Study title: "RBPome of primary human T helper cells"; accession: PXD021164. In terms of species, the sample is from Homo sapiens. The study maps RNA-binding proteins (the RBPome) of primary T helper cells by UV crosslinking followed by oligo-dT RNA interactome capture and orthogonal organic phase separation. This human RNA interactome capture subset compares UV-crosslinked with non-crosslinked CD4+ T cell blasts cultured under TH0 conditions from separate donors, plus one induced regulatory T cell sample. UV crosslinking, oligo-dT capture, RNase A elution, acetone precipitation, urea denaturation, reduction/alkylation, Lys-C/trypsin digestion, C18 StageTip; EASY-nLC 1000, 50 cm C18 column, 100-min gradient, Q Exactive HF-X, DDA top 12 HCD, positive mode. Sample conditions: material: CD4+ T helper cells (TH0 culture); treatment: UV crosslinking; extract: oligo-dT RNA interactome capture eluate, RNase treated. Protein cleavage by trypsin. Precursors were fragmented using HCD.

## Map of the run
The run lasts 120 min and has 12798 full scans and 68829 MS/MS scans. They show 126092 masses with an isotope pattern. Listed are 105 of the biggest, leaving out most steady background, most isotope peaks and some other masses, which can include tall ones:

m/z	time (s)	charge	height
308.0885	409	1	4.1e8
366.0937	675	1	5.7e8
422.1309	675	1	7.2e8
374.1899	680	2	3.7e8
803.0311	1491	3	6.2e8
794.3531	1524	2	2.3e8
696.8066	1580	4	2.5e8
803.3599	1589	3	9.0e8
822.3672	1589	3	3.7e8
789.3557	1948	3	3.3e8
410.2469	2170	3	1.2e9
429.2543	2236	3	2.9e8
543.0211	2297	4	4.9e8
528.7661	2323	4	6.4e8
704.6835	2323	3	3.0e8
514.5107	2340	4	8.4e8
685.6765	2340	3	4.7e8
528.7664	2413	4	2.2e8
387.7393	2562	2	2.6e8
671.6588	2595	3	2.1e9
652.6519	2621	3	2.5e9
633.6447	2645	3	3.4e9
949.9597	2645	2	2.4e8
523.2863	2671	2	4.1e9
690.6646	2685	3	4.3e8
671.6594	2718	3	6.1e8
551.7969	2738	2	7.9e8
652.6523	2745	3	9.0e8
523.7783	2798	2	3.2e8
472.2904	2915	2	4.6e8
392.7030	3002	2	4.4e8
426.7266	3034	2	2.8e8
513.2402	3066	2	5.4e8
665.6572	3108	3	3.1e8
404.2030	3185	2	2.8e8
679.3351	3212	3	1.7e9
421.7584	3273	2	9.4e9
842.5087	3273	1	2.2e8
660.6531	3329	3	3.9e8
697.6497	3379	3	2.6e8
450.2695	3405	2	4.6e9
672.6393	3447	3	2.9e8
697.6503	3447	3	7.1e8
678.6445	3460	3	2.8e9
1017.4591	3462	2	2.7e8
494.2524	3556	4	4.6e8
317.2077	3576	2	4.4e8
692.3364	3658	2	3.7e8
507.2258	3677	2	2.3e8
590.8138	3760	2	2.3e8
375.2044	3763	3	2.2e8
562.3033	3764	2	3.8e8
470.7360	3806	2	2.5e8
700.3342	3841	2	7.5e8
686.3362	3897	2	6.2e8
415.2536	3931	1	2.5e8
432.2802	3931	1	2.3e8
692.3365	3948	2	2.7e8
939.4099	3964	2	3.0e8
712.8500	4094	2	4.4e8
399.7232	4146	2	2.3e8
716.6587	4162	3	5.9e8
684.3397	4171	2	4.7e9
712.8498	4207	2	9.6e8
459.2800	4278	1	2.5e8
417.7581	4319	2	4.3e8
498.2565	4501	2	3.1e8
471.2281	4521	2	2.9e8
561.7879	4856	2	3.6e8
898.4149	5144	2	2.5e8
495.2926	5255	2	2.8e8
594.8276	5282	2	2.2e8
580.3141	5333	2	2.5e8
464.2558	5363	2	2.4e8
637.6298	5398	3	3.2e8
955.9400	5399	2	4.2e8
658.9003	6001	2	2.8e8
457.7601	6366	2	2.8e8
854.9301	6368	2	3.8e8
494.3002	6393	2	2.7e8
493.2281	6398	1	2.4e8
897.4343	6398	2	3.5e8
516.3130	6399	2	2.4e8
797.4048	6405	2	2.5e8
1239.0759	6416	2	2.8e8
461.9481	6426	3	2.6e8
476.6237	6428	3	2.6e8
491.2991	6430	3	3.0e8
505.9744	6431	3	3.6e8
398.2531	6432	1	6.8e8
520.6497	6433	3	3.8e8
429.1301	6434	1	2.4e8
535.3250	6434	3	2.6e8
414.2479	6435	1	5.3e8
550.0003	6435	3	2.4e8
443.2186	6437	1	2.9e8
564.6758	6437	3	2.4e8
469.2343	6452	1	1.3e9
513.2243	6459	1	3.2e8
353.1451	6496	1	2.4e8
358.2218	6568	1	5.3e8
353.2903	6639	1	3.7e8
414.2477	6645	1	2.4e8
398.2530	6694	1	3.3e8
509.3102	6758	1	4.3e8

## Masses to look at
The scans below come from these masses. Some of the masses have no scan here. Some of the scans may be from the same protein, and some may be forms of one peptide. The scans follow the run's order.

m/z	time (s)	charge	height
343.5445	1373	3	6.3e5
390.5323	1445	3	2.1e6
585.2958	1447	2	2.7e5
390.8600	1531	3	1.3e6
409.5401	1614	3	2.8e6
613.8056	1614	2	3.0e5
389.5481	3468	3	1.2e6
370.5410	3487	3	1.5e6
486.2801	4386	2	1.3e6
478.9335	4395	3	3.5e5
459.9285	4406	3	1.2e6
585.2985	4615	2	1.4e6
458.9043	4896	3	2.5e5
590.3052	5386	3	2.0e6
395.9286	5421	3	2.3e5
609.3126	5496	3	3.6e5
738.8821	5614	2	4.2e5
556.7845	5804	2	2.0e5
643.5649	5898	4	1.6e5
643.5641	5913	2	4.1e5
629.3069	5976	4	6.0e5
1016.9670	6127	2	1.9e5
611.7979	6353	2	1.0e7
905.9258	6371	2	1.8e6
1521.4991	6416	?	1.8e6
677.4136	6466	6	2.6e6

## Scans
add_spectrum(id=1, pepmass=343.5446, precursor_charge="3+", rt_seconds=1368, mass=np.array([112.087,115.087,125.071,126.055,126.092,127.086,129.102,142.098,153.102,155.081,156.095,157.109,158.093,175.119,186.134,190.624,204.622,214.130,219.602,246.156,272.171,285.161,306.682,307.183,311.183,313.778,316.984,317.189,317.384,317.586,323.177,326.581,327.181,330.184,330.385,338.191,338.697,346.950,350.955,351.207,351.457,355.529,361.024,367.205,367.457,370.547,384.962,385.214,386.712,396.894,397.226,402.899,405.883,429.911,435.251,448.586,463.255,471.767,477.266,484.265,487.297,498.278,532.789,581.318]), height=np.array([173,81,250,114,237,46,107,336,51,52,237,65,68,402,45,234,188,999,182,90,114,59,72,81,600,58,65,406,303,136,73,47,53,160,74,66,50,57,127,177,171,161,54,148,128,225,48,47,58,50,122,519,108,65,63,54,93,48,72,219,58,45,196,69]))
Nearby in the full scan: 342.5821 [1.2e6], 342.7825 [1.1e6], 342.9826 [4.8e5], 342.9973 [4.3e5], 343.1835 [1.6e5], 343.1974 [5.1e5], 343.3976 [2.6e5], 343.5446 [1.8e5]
Labelled peaks: [(112.087, "immonium R-NH3"), (157.109, "y1-H2O"), (158.093, "y1-NH3"), (175.119, "y1"), (246.156, "y2"), (306.682, "b5(2+)"), (307.183, "b5(2+) isotope"), (351.207, "y6(2+)")]
Sequences that fit: {"RVAERVAAR via the M+1 peak": 0.30, "KKLGE(cam)AAVR": 0.25, "other": 0.45}

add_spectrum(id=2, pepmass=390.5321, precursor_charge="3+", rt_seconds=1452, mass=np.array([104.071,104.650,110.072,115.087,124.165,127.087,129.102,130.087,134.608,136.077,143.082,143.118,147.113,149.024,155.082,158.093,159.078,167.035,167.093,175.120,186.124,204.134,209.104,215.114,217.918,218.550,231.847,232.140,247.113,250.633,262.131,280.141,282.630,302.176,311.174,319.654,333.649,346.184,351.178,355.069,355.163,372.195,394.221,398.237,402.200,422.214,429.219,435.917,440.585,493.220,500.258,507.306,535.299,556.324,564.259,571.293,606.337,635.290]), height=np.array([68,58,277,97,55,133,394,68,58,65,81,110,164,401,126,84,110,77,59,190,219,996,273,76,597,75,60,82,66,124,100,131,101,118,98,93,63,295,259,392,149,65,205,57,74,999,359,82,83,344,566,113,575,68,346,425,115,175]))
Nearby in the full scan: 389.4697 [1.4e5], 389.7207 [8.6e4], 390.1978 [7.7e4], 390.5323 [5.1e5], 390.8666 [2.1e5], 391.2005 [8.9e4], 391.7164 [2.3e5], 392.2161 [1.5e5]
Labelled peaks: [(110.072, "immonium H"), (158.093, "y1-NH3"), (175.120, "y1"), (209.104, "b2"), (215.114, "y2-NH3"), (232.140, "y2"), (247.113, "y4(2+)"), (250.633, "y5-CH4SO(2+)"), (262.131, "b3-H2O"), (280.141, "b3"), (282.630, "y5(2+)"), (346.184, "y3"), (351.178, "b4"), (394.221, "a5"), (422.214, "b5"), (429.219, "y4-CH4SO"), (493.220, "y4"), (500.258, "y5-CH4SO"), (507.306, "a6"), (535.299, "b6"), (564.259, "y5"), (571.293, "y6-CH4SO"), (606.337, "b7"), (635.290, "y6")]
Sequences that fit: {"HAAAALAAM(ox)NGR": 0.99}
Source protein: Cytotoxic granule associated RNA binding protein TIA1 (TIA1, P31483)

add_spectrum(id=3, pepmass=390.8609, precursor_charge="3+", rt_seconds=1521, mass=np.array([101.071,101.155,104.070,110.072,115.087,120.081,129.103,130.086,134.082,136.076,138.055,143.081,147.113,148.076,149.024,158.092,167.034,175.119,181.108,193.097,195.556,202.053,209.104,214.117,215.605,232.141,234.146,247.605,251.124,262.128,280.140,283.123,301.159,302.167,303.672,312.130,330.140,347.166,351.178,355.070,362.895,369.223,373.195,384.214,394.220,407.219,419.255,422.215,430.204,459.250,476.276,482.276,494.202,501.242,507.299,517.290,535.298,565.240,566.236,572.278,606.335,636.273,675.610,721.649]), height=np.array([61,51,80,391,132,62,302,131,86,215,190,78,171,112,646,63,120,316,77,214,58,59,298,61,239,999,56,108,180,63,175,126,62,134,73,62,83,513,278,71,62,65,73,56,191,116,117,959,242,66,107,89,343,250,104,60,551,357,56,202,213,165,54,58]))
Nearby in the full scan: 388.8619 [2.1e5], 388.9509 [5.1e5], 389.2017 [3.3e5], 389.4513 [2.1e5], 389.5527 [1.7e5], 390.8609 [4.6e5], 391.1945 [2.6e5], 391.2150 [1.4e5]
Relative to scan 2, the neutral mass is about 0.99 Da heavier. Recurring here: scan 2's b2, b3, b4, b5, b6, b7, y1 and y2. Moved by the same mass, divided by the ion's charge: that scan's y3 to 347.166, y4 to 494.202, y4(2+) to 247.605, y5 to 565.240, y5(2+) to 283.123.
Labelled peaks: [(110.072, "immonium H"), (115.087, "int. AA-CO"), (143.081, "int. AA"), (158.092, "y1-NH3"), (175.119, "y1"), (181.108, "a2"), (209.104, "b2"), (214.117, "int. AAA"), (215.605, "y4-CH4SO(2+)"), (232.141, "y2"), (247.605, "y4(2+)"), (251.124, "y5-CH4SO(2+)"), (262.128, "b3-H2O"), (280.140, "b3"), (283.123, "y5(2+)"), (303.672, "b7(2+)"), (330.140, "y3-NH3"), (347.166, "y3"), (351.178, "b4"), (394.220, "a5"), (422.215, "b5"), (430.204, "y4-CH4SO"), (494.202, "y4"), (501.242, "y5-CH4SO"), (517.290, "b6-H2O"), (535.298, "b6"), (565.240, "y5"), (572.278, "y6-CH4SO"), (606.335, "b7"), (636.273, "y6")]
Sequences that fit: {"HAAAALAAM(ox)N(deam)GR": 0.99}
Source protein: Cytotoxic granule associated RNA binding protein TIA1 (TIA1, P31483)

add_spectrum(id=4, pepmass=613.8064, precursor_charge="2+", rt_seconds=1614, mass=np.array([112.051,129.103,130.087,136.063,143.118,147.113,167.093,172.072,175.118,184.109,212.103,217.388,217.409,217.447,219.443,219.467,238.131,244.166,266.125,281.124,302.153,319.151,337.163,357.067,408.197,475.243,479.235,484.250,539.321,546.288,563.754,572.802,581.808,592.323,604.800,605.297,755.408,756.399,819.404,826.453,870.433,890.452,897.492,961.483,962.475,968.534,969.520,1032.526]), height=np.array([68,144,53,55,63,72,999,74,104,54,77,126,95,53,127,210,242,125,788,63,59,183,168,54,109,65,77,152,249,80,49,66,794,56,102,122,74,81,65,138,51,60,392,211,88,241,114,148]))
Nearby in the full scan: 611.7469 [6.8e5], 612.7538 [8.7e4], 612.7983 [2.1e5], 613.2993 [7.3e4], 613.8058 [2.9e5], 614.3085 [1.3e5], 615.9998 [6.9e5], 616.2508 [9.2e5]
Relative to scan 2, the neutral mass is about 57.02 Da heavier. Shared peaks include scan 2's y1. Shifted by that mass: scan 2's b2 to 266.125, b3 to 337.163, b4 to 408.197, b5 to 479.235, b6 to 592.323.
Labelled peaks: [(167.093, "a1"), (172.072, "int. NG"), (175.118, "y1"), (238.131, "a2"), (266.125, "b2"), (319.151, "b3-H2O"), (337.163, "b3"), (408.197, "b4"), (479.235, "b5"), (581.808, "p-CH4SO(2+)"), (592.323, "b6"), (604.800, "p-H2O(2+)"), (605.297, "p-NH3(2+)"), (819.404, "y8"), (826.453, "y9-CH4SO"), (890.452, "y9"), (897.492, "y10-CH4SO"), (961.483, "y10"), (1032.526, "y11")]
Sequences that fit: {"H(cam)AAAALAAM(ox)NGR": 0.85, "(cam)-HAAAALAAM(ox)NGR": 0.05}
Source protein: Cytotoxic granule associated RNA binding protein TIA1 (TIA1, P31483)

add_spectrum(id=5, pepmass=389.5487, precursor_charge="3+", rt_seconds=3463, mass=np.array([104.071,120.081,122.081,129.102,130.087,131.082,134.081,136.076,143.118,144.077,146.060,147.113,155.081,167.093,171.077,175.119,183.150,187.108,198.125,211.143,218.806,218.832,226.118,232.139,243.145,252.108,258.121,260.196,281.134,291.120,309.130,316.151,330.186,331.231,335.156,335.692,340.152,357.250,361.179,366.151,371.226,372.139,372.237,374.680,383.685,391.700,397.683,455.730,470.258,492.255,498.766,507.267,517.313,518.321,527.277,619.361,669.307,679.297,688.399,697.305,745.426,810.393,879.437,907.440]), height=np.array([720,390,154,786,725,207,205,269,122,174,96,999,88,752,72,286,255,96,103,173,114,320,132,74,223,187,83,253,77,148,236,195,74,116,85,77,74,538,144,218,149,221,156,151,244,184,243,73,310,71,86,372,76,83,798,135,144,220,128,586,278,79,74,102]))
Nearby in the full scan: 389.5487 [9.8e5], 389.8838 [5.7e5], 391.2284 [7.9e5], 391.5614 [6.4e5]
Labelled peaks: [(120.081, "immonium F"), (129.102, "y1-H2O"), (130.087, "y1-NH3"), (143.118, "a2"), (147.113, "y1"), (260.196, "y2"), (309.130, "int. GGH(cam)"), (357.250, "y3"), (366.151, "int. GGH(cam)G"), (470.258, "y8(2+)"), (498.766, "y9(2+)"), (527.277, "y10(2+)"), (688.399, "y6"), (745.426, "y7"), (810.393, "b8"), (907.440, "b9")]
Sequences that fit: {"LGGH(cam)GPSFPLK": 0.85, "other": 0.15}
Source protein: X-ray repair cross-complementing protein 5 (XRCC5, P13010)

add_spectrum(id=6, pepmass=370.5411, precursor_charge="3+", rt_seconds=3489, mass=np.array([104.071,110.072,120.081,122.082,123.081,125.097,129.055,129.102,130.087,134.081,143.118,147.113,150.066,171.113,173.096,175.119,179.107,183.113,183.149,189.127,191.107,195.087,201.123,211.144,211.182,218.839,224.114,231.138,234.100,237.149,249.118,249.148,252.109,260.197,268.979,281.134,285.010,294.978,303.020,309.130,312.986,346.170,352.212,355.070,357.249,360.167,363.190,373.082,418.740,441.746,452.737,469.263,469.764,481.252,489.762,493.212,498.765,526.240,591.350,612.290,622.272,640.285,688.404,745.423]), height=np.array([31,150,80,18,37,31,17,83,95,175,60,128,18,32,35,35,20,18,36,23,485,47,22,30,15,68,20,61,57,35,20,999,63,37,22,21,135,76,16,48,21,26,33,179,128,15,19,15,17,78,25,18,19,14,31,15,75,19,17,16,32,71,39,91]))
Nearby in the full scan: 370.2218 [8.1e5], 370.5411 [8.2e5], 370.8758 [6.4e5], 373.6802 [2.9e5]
Against scan 5, this peptide measures about 57.02 Da lighter. Recurring here: scan 5's y1, y2, y3, y6 and y7. Moved by the same mass, divided by the ion's charge: that scan's y8(2+) to 441.746, y10(2+) to 498.765.
Labelled peaks: [(110.072, "immonium H"), (120.081, "immonium F"), (129.102, "y1-H2O"), (130.087, "y1-NH3"), (143.118, "a2"), (147.113, "y1"), (171.113, "b2"), (252.109, "int. GGH"), (260.197, "y2"), (309.130, "int. GGHG"), (357.249, "y3"), (441.746, "y8(2+)"), (489.762, "y10-H2O(2+)"), (498.765, "y10(2+)"), (591.350, "y5"), (688.404, "y6"), (745.423, "y7")]
Sequences that fit: {"LGGHGPSFPLK": 0.99}
Source protein: X-ray repair cross-complementing protein 5 (XRCC5, P13010)

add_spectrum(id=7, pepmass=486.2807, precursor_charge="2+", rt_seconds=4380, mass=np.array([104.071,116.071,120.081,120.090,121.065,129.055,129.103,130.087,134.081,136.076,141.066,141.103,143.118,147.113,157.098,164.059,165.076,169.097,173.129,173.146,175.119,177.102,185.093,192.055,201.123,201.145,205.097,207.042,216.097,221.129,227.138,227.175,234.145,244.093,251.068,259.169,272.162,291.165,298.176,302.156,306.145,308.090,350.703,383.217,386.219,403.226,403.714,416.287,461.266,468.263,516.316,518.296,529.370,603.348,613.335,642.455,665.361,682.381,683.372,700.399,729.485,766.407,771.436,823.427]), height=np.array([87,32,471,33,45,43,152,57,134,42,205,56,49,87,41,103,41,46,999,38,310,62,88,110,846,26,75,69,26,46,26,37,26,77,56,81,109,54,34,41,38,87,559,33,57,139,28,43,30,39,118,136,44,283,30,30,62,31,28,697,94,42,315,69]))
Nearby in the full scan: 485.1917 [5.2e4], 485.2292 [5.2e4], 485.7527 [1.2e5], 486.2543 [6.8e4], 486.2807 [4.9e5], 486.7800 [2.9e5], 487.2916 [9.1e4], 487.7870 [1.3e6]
Labelled peaks: [(141.103, "int. AP-CO"), (157.098, "int. PS-CO"), (169.097, "int. AP"), (173.129, "a2"), (175.119, "y1"), (185.093, "int. PS"), (201.123, "b2"), (227.175, "int. LL"), (272.162, "b3"), (298.176, "int. PSL"), (350.703, "y6(2+)"), (386.219, "y7(2+)"), (403.226, "y3"), (516.316, "y4"), (603.348, "y5"), (682.381, "y6-H2O"), (683.372, "y6-NH3"), (700.399, "y6"), (771.436, "y7")]
Sequences that fit: {"SLAPSLLDR": 0.99}
Source protein: Protein kish-A (TMEM167A, Q8TBQ9)
Probable co-eluting peptide: FGTFGGLGSK, charge 2, m/z 485.75; its peaks: y1 147.113, b2 205.097, y2 234.145, y3 291.165, b3 306.145, y6 518.296, y7 665.361, y8 766.407, y9 823.427

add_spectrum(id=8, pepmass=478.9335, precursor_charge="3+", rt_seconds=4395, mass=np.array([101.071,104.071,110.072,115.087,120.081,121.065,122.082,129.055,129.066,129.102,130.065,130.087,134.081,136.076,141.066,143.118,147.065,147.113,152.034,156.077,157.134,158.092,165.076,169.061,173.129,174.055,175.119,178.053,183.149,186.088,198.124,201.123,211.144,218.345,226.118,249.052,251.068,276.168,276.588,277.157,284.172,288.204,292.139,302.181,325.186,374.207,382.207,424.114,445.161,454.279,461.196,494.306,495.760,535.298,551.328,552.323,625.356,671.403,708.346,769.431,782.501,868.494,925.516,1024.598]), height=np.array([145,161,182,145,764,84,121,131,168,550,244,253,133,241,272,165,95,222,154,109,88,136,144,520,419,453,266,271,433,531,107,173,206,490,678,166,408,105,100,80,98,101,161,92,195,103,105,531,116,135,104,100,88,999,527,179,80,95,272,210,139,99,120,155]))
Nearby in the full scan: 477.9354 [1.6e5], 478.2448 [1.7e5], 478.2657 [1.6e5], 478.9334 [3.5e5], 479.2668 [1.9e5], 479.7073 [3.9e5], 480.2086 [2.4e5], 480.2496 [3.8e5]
Labelled peaks: [(101.071, "immonium Q"), (110.072, "immonium H"), (120.081, "immonium F"), (129.102, "y1-H2O"), (130.087, "y1-NH3"), (147.113, "y1"), (158.092, "a2"), (169.061, "b2-NH3"), (186.088, "b2"), (276.168, "y4(2+)"), (325.186, "int. PQV"), (382.207, "int. PQVG"), (454.279, "y3"), (551.328, "y4"), (625.356, "y11(2+)"), (769.431, "y6"), (868.494, "y7"), (925.516, "y8"), (1024.598, "y9")]
Sequences that fit: {"ANPQVGVAFPH(cam)IK": 0.75, "other": 0.25}
Source protein: X-ray repair cross-complementing protein 5 (XRCC5, P13010), if the peptide is right

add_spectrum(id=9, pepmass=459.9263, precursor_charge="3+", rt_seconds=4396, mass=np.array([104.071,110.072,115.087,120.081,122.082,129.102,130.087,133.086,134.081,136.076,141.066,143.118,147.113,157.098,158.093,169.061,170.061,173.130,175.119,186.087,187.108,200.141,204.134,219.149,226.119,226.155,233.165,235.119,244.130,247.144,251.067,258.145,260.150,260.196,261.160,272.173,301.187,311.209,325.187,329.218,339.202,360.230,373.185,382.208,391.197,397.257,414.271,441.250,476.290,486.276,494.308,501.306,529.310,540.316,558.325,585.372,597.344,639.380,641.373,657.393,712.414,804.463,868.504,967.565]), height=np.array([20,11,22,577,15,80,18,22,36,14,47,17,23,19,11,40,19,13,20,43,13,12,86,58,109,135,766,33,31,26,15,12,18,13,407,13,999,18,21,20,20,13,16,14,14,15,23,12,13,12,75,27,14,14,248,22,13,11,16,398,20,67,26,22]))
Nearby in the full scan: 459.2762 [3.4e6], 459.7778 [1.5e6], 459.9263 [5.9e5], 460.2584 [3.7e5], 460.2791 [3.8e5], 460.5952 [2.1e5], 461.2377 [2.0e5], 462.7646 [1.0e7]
Labelled peaks: [(110.072, "immonium H"), (120.081, "immonium F"), (129.102, "y1-H2O"), (130.087, "y1-NH3"), (147.113, "y1"), (158.093, "a2"), (169.061, "b2-NH3"), (186.087, "b2"), (260.196, "y2"), (397.257, "y3"), (494.308, "y4"), (641.373, "y5"), (712.414, "y6"), (868.504, "y8"), (967.565, "y9")]
Sequences that fit: {"ANPQVGVAFPHIK": 0.99}
Source protein: X-ray repair cross-complementing protein 5 (XRCC5, P13010)

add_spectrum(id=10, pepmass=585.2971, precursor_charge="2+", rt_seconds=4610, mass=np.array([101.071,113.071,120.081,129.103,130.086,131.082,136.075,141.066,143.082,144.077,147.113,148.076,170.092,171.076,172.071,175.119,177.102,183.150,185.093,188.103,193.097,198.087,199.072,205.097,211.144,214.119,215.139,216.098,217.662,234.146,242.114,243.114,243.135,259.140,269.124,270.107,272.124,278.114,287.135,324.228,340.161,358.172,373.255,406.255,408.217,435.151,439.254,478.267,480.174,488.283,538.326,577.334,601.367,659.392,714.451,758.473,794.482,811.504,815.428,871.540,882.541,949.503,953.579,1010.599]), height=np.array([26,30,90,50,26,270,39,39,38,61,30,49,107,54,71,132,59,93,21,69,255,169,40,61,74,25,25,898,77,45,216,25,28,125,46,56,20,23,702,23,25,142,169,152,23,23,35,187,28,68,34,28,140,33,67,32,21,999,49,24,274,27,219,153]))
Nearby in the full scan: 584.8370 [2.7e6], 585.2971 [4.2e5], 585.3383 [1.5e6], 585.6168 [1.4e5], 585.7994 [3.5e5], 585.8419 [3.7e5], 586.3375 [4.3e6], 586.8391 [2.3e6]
Labelled peaks: [(120.081, "immonium F"), (129.103, "y1-H2O"), (130.086, "y1-NH3"), (136.075, "immonium Y"), (147.113, "y1"), (193.097, "a1"), (234.146, "y2"), (278.114, "b2"), (478.267, "y4"), (480.174, "b4"), (577.334, "y5"), (949.503, "y9")]
Sequences that fit: {"(cam)-YGSDIVPFSK": 0.40, "other": 0.60}
Source protein: X-ray repair cross-complementing protein 5 (XRCC5, P13010), if the peptide is right

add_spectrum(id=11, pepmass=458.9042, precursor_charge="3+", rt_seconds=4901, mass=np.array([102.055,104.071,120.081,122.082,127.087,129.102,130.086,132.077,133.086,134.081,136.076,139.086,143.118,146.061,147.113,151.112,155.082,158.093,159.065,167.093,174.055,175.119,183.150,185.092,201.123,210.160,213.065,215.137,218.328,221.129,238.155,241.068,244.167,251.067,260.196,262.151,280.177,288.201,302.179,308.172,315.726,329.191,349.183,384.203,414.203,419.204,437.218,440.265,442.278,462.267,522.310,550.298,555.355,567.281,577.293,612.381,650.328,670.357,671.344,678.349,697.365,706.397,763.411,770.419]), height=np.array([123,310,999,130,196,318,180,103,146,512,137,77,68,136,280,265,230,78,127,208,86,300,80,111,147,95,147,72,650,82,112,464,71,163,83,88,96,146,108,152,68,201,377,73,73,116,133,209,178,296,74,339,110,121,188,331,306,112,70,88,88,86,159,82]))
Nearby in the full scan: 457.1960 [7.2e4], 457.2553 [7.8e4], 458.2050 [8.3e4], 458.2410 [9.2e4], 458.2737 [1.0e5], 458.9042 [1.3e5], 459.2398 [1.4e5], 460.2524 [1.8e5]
Labelled peaks: [(102.055, "immonium E"), (120.081, "immonium F"), (158.093, "y1-NH3"), (167.093, "a1"), (175.119, "y1"), (262.151, "y2"), (280.177, "a2"), (308.172, "b2"), (349.183, "y3"), (419.204, "b3-H2O"), (437.218, "b3"), (462.267, "y4"), (550.298, "b4"), (577.293, "y5"), (678.349, "y6"), (697.365, "b5")]
Sequences that fit: {"H(cam)IEIFTDLSSR": 0.60, "(cam)-HIEIFTDLSSR": 0.15, "other": 0.25}
Source protein: X-ray repair cross-complementing protein 5 (XRCC5, P13010), if the peptide is right

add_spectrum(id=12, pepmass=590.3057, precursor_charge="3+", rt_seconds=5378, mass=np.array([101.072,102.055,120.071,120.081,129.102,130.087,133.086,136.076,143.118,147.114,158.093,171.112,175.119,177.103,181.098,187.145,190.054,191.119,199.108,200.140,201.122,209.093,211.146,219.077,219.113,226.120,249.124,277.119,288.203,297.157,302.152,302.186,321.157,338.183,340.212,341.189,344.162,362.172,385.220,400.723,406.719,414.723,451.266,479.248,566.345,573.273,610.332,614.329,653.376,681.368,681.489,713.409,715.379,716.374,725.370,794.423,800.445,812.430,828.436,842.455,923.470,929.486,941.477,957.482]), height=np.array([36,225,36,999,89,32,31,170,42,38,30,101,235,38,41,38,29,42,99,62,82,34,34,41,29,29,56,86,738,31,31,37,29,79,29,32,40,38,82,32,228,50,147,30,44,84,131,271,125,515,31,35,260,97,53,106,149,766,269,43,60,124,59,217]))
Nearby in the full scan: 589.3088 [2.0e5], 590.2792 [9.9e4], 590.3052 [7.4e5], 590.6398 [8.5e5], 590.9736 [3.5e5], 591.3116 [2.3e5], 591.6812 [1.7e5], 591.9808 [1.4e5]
Labelled peaks: [(102.055, "immonium E"), (120.081, "immonium F"), (136.076, "immonium Y"), (158.093, "y1-NH3"), (171.112, "int. PT-CO"), (175.119, "y1"), (181.098, "int. PT-H2O"), (191.119, "int. AF-CO"), (199.108, "int. PT"), (201.122, "a2"), (219.113, "int. AF"), (226.120, "int. PGA"), (249.124, "int. FE-CO"), (277.119, "int. FE"), (297.157, "b6-NH3(2+)"), (321.157, "y2-NH3"), (338.183, "y2"), (341.189, "b7(2+)"), (344.162, "int. PTY-H2O"), (362.172, "int. PTY"), (385.220, "b3"), (406.719, "y6(2+)"), (414.723, "b8(2+)"), (451.266, "y3"), (479.248, "b9(2+)"), (610.332, "b6"), (614.329, "y4"), (653.376, "a7"), (681.368, "b7"), (715.379, "y5"), (716.374, "b13(2+)"), (794.423, "y6-H2O"), (800.445, "a8"), (812.430, "y6"), (828.436, "b8"), (923.470, "y7-H2O"), (929.486, "a9"), (941.477, "y7"), (957.482, "b9")]
Sequences that fit: {"DIRPGAAFEPTYIYR": 0.99}
Source protein: Ubiquitin carboxyl-terminal hydrolase 10 (USP10, Q14694)

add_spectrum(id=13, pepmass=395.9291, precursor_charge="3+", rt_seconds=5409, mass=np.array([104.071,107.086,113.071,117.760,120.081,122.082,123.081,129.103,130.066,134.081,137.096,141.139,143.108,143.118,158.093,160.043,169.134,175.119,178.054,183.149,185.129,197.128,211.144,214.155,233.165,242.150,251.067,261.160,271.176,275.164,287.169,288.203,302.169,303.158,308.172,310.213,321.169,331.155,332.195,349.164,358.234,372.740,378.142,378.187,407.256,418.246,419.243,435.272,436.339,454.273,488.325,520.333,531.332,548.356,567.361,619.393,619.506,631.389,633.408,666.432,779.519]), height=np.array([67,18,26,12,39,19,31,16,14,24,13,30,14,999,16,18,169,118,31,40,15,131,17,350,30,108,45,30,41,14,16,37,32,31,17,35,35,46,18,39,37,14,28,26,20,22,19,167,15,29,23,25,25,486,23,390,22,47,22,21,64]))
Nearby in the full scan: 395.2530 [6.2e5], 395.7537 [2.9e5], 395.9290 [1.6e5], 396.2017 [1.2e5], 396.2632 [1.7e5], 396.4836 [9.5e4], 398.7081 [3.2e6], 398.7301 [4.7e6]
Labelled peaks: [(129.103, "y1-H2O"), (183.149, "a2"), (211.144, "b2"), (358.234, "y9(3+)"), (454.273, "y3"), (488.325, "y8(2+)"), (520.333, "b9(2+)"), (567.361, "y4"), (666.432, "y5"), (779.519, "y6")]
Sequences that fit: {"LPPVLVLH(cam)LK": 0.40, "other": 0.60}
Source protein: Ubiquitin carboxyl-terminal hydrolase 10 (USP10, Q14694), if the peptide is right

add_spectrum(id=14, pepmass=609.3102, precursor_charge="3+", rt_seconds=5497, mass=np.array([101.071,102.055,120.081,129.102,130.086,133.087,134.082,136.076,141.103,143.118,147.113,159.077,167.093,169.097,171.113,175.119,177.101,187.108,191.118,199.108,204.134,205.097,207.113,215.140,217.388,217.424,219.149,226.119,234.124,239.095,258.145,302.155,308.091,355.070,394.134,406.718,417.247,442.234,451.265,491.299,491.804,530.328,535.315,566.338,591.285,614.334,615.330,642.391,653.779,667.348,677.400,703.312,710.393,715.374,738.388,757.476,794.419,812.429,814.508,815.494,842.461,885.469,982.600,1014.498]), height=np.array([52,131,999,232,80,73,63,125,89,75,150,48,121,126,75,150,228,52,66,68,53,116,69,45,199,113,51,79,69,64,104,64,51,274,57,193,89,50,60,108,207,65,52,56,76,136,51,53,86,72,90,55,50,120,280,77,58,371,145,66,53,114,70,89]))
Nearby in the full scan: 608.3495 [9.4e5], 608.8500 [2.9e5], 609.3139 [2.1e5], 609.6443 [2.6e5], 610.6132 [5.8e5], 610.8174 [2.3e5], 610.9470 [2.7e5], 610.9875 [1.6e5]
Labelled peaks: [(102.055, "immonium E"), (120.081, "immonium F"), (136.076, "immonium Y"), (175.119, "y1"), (226.119, "int. PGA"), (258.145, "a2"), (406.718, "y6(2+)"), (442.234, "b3"), (451.265, "y3"), (614.334, "y4"), (667.348, "b6"), (710.393, "a7"), (715.374, "y5"), (738.388, "b7"), (794.419, "y6-H2O"), (812.429, "y6"), (885.469, "b8"), (1014.498, "b9")]
Sequences that fit: {"D(cam)IRPGAAFEPTYIYR": 0.35, "(cam)-DIRPGAAFEPTYIYR": 0.35, "other": 0.30}
Source protein: Ubiquitin carboxyl-terminal hydrolase 10 (USP10, Q14694), if the peptide is right

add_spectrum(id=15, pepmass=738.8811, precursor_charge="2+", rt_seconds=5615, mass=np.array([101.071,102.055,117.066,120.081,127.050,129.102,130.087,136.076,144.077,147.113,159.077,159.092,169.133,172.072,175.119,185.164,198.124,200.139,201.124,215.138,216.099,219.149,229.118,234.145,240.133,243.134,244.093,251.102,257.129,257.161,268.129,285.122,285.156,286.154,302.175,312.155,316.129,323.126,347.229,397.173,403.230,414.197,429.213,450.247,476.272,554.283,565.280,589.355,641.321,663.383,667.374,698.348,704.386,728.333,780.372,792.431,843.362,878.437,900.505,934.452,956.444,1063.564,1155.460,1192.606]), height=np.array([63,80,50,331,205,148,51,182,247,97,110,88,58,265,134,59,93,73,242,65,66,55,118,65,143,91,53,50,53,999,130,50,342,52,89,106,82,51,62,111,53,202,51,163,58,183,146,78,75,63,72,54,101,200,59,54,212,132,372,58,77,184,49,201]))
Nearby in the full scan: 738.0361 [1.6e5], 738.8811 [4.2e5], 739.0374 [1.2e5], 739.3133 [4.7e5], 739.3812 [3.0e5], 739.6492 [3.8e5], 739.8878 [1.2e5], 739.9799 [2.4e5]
Labelled peaks: [(102.055, "immonium E"), (129.102, "y1-H2O"), (130.087, "y1-NH3"), (136.076, "immonium Y"), (144.077, "a1"), (147.113, "y1"), (172.072, "b1"), (201.124, "int. IS"), (215.138, "int. IE-CO"), (229.118, "int. DL"), (234.145, "y2"), (243.134, "int. IE"), (257.161, "a2"), (268.129, "b2-NH3"), (285.156, "b2"), (312.155, "int. PVD"), (347.229, "y3"), (397.173, "b3-NH3"), (414.197, "b3"), (476.272, "y4"), (554.283, "int. PVDLE"), (589.355, "y5"), (704.386, "y6"), (900.505, "y8"), (1063.564, "y9"), (1192.606, "y10")]
Sequences that fit: {"(cam)-NIEYPVDLEISK": 0.80, "other": 0.20}
Source protein: Ubiquitin carboxyl-terminal hydrolase 10 (USP10, Q14694), if the peptide is right

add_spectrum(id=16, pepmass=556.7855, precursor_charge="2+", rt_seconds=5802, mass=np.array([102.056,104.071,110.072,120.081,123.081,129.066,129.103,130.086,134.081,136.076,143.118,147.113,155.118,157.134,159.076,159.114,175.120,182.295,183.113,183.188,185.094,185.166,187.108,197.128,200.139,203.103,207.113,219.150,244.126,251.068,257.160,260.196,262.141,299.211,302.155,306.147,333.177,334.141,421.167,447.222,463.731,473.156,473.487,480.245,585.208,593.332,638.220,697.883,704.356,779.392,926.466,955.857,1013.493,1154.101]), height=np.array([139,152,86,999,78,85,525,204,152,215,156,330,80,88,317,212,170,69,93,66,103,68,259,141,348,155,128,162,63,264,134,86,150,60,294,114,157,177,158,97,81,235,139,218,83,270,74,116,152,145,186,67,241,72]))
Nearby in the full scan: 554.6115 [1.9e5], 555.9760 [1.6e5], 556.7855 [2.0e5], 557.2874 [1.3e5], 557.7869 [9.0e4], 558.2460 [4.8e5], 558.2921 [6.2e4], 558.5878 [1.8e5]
Labelled peaks: [(120.081, "immonium F"), (129.103, "y1-H2O"), (130.086, "y1-NH3"), (147.113, "y1"), (159.114, "a2"), (187.108, "b2"), (244.126, "y2-H2O"), (262.141, "y2"), (333.177, "y3"), (334.141, "int. FAD"), (447.222, "int. FE(cam)L"), (463.731, "y7(2+)"), (480.245, "y4"), (593.332, "y5"), (779.392, "y6"), (926.466, "y7"), (1013.493, "y8")]
Sequences that fit: {"VSFE(cam)LFADK": 0.90}
Source protein: Peptidyl-prolyl cis-trans isomerase A (PPIA, P62937)

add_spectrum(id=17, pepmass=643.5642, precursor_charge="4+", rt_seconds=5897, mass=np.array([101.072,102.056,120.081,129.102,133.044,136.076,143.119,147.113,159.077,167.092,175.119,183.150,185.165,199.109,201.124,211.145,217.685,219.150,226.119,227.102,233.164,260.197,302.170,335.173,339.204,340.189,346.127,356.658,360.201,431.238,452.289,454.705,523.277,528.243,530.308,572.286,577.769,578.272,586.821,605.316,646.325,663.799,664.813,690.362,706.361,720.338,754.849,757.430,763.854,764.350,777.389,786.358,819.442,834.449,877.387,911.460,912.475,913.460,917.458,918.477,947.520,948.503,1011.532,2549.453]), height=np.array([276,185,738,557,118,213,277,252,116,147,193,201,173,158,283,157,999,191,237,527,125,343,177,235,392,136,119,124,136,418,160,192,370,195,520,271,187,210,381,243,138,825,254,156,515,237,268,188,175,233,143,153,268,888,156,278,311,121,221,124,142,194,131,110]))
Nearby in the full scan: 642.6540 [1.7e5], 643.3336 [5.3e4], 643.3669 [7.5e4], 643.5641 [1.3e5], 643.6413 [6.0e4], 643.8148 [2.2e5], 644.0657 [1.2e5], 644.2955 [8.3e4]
Labelled peaks: [(101.072, "immonium Q"), (102.056, "immonium E"), (120.081, "immonium F"), (129.102, "y1-H2O"), (147.113, "y1"), (260.197, "y2"), (340.189, "int. PEI"), (346.127, "int. TED"), (454.705, "b7(2+)"), (523.277, "y9(2+)"), (528.243, "b8(2+)"), (577.769, "b9(2+)"), (578.272, "b9(2+) isotope"), (605.316, "y5"), (663.799, "b11(2+)"), (706.361, "y6"), (720.338, "b12(2+)"), (754.849, "b13-H2O(2+)"), (763.854, "b13(2+)"), (764.350, "b13(2+) isotope"), (819.442, "y7"), (948.503, "y8")]
Sequences that fit: {"SQDH(cam)FHVFVGDLSPEITTEDIK": 0.30, "SQDHFH(cam)VFVGDLSPEITTEDIK": 0.30, "SQD(cam)HFHVFVGDLSPEITTEDIK": 0.10, "other": 0.30}
Source protein: Cytotoxic granule associated RNA binding protein TIA1 (TIA1, P31483), if the peptide is right

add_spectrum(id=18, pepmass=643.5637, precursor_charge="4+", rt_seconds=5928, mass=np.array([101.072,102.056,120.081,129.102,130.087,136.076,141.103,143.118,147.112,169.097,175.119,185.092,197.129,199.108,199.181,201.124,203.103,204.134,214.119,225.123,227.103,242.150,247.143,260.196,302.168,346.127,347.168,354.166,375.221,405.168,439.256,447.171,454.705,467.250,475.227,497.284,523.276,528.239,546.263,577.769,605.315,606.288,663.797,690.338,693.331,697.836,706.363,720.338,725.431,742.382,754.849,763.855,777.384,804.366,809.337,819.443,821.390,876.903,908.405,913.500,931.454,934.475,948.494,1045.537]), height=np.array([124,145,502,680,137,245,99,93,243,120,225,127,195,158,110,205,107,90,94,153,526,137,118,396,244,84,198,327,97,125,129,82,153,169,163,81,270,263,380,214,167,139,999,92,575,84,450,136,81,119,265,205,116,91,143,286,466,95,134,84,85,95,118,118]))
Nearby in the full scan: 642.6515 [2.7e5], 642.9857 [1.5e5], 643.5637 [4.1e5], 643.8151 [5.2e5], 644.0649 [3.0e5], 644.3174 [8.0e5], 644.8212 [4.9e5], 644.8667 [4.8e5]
Labelled peaks: [(101.072, "immonium Q"), (102.056, "immonium E"), (120.081, "immonium F"), (129.102, "y1-H2O"), (130.087, "y1-NH3"), (147.112, "y1"), (185.092, "int. SP"), (199.108, "int. PE-CO"), (201.124, "int. LS"), (203.103, "int. TT"), (227.103, "int. PE"), (247.143, "int. VF"), (260.196, "y2"), (346.127, "int. TED"), (375.221, "y3"), (405.168, "b6(2+)"), (447.171, "int. TTED"), (454.705, "b7(2+)"), (523.276, "y9(2+)"), (528.239, "b8(2+)"), (577.769, "b9(2+)"), (605.315, "y5"), (606.288, "b10(2+)"), (663.797, "b11(2+)"), (706.363, "y6"), (720.338, "b12(2+)"), (754.849, "b13-H2O(2+)"), (763.855, "b13(2+)"), (809.337, "b6"), (819.443, "y7"), (876.903, "b15(2+)"), (908.405, "b7"), (931.454, "y8-NH3"), (948.494, "y8"), (1045.537, "y9")]
Sequences that fit: {"SQDHFH(cam)VFVGDLSPEITTEDIK": 0.30, "SQDH(cam)FHVFVGDLSPEITTEDIK": 0.30, "SQD(cam)HFHVFVGDLSPEITTEDIK": 0.10, "other": 0.30}
Source protein: Cytotoxic granule associated RNA binding protein TIA1 (TIA1, P31483), if the peptide is right

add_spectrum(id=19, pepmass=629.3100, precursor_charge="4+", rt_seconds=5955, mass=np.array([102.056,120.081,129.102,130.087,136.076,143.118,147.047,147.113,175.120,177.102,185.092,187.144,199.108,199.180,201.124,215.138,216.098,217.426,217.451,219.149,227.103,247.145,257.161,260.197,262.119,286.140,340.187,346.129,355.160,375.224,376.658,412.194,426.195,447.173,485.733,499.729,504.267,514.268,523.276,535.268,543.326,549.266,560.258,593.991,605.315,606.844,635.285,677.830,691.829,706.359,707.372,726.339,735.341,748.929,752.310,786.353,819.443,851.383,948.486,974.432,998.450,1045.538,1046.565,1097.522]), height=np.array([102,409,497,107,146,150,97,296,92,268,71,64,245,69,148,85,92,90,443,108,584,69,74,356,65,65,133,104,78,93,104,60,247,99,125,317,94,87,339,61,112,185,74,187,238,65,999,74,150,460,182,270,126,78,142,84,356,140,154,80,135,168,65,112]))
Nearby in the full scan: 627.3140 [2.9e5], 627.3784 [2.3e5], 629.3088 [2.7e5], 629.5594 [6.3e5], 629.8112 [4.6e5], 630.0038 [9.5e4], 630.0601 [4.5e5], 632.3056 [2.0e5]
Labelled peaks: [(102.056, "immonium E"), (120.081, "immonium F"), (129.102, "y1-H2O"), (130.087, "y1-NH3"), (147.113, "y1"), (185.092, "int. SP"), (187.144, "int. IT-CO"), (199.108, "int. PE-CO"), (201.124, "int. LS"), (215.138, "int. IT"), (216.098, "b2"), (219.149, "int. VF-CO"), (227.103, "int. PE"), (247.145, "int. VF"), (260.197, "y2"), (286.140, "int. GDL"), (340.187, "int. PEI"), (375.224, "y3"), (376.658, "b6(2+)"), (426.195, "b7(2+)"), (447.173, "int. TTED"), (499.729, "b8(2+)"), (504.267, "y4"), (514.268, "y9-H2O(2+)"), (523.276, "y9(2+)"), (549.266, "b9(2+)"), (605.315, "y5"), (635.285, "b11(2+)"), (691.829, "b12(2+)"), (706.359, "y6"), (726.339, "b13-H2O(2+)"), (735.341, "b13(2+)"), (752.310, "b6"), (819.443, "y7"), (851.383, "b7"), (948.486, "y8"), (998.450, "b8"), (1045.538, "y9"), (1097.522, "b9")]
Sequences that fit: {"SQDHFHVFVGDLSPEITTEDIK": 0.99}
Source protein: Cytotoxic granule associated RNA binding protein TIA1 (TIA1, P31483)

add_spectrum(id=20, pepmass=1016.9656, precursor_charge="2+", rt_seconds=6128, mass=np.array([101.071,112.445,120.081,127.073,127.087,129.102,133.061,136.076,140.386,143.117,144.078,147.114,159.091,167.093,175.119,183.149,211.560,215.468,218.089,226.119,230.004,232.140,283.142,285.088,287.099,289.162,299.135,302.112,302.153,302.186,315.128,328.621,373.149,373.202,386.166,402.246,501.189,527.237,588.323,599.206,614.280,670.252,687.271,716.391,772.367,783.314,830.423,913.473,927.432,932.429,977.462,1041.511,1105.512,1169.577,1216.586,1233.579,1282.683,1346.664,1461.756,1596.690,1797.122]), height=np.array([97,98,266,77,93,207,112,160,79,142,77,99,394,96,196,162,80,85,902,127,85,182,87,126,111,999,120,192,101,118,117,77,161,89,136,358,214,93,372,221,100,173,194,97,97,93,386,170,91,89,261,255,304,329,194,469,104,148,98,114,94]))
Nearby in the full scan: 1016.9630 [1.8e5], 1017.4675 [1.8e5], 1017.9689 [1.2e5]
Labelled peaks: [(101.071, "immonium Q"), (159.091, "immonium W"), (175.119, "y1"), (232.140, "y2"), (289.162, "y3"), (302.112, "b2"), (315.128, "int. AEN"), (373.149, "b3"), (386.166, "int. AENA"), (402.246, "y4"), (588.323, "y5"), (599.206, "b5-NH3"), (670.252, "b6-NH3"), (687.271, "b6"), (716.391, "y6"), (830.423, "y8"), (977.462, "y9"), (1105.512, "y10"), (1169.577, "y11-CH4SO"), (1233.579, "y11"), (1346.664, "y12")]
Sequences that fit: {"WDAENAIQQM(ox)GGQWLGGR": 0.99}
Source protein: Cytotoxic granule associated RNA binding protein TIA1 (TIA1, P31483)

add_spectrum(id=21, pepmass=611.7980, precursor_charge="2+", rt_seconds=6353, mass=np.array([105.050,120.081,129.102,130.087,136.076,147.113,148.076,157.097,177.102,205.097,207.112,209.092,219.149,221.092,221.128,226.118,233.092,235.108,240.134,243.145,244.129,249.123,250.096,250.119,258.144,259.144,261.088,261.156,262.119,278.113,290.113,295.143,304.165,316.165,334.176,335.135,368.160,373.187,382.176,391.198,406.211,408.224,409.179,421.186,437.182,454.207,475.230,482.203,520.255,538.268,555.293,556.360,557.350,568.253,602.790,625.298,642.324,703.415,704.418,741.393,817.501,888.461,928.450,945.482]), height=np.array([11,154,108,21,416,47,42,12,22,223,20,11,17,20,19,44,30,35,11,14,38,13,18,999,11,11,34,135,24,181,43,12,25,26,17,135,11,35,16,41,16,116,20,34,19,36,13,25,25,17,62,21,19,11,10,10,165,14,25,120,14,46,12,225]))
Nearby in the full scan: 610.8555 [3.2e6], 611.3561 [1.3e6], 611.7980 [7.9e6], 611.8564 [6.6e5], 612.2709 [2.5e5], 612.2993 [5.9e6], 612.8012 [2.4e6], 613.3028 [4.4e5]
Labelled peaks: [(120.081, "immonium F"), (129.102, "y1-H2O"), (130.087, "y1-NH3"), (136.076, "immonium Y"), (147.113, "y1"), (177.102, "int. GF-CO"), (205.097, "int. GF"), (207.112, "int. SF-CO"), (221.092, "int. YG"), (235.108, "int. SF"), (243.145, "y2-H2O"), (244.129, "y2-NH3"), (250.119, "a2"), (261.156, "y2"), (262.119, "int. FN"), (278.113, "b2"), (295.143, "int. FF"), (304.165, "int. GFV"), (316.165, "int. FVS-H2O"), (334.176, "int. FVS"), (335.135, "b3"), (368.160, "int. YGF"), (382.176, "int. SFF"), (391.198, "y3-NH3"), (408.224, "y3"), (454.207, "a4"), (482.203, "b4"), (538.268, "y4-NH3"), (555.293, "y4"), (602.790, "p-H2O(2+)"), (625.298, "y5-NH3"), (642.324, "y5"), (741.393, "y6"), (888.461, "y7"), (928.450, "y8-NH3"), (945.482, "y8")]
Sequences that fit: {"(cam)-GYGFVSFFNK": 0.70, "other": 0.30}
Source protein: Cytotoxic granule associated RNA binding protein TIA1 (TIA1, P31483), if the peptide is right

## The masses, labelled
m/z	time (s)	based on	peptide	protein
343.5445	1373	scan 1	RVAERVAAR via the M+1 peak (only a guess)	-
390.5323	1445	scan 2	HAAAALAAM(ox)NGR	TIA1
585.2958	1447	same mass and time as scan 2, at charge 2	HAAAALAAM(ox)NGR	TIA1
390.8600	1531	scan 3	HAAAALAAM(ox)N(deam)GR	TIA1
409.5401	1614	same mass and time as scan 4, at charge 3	H(cam)AAAALAAM(ox)NGR (site uncertain)	TIA1
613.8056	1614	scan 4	H(cam)AAAALAAM(ox)NGR (site uncertain)	TIA1
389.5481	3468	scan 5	LGGH(cam)GPSFPLK	XRCC5
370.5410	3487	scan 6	LGGHGPSFPLK	XRCC5
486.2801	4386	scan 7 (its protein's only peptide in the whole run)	SLAPSLLDR	TMEM167A (rests on one peptide)
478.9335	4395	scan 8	ANPQVGVAFPH(cam)IK (uncertain)	XRCC5, if the peptide is right
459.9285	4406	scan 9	ANPQVGVAFPHIK	XRCC5
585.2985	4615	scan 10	(cam)-YGSDIVPFSK (only a guess)	XRCC5, if the peptide is right
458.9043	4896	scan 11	H(cam)IEIFTDLSSR (uncertain)	XRCC5, if the peptide is right
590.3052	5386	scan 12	DIRPGAAFEPTYIYR	USP10
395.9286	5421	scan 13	LPPVLVLH(cam)LK (only a guess)	USP10, if the peptide is right
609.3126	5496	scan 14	D(cam)IRPGAAFEPTYIYR (only a guess)	USP10, if the peptide is right
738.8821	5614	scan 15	(cam)-NIEYPVDLEISK (uncertain)	USP10, if the peptide is right
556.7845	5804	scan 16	VSFE(cam)LFADK	PPIA
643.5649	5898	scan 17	SQDH(cam)FHVFVGDLSPEITTEDIK (only a guess)	TIA1, if the peptide is right
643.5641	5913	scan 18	SQDHFH(cam)VFVGDLSPEITTEDIK (only a guess)	TIA1, if the peptide is right
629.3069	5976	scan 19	SQDHFHVFVGDLSPEITTEDIK	TIA1
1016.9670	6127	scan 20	WDAENAIQQM(ox)GGQWLGGR	TIA1
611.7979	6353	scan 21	(cam)-GYGFVSFFNK (uncertain)	TIA1, if the peptide is right
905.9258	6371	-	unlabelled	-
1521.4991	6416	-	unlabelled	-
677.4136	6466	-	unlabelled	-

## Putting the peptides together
- Scans 2, 3, 4, 19 and 20: 3 peptides of Cytotoxic granule associated RNA binding protein TIA1 (TIA1, P31483). These scans cover residues 58-69, 102-123 and 158-175 of its 386 residues. Scans 17, 18 and 21 may belong here too.
- Scans 5, 6 and 9: 2 peptides of X-ray repair cross-complementing protein 5 (XRCC5, P13010). These scans cover residues 185-195 and 401-413 of its 732 residues. Scans 8, 10 and 11 may belong here too.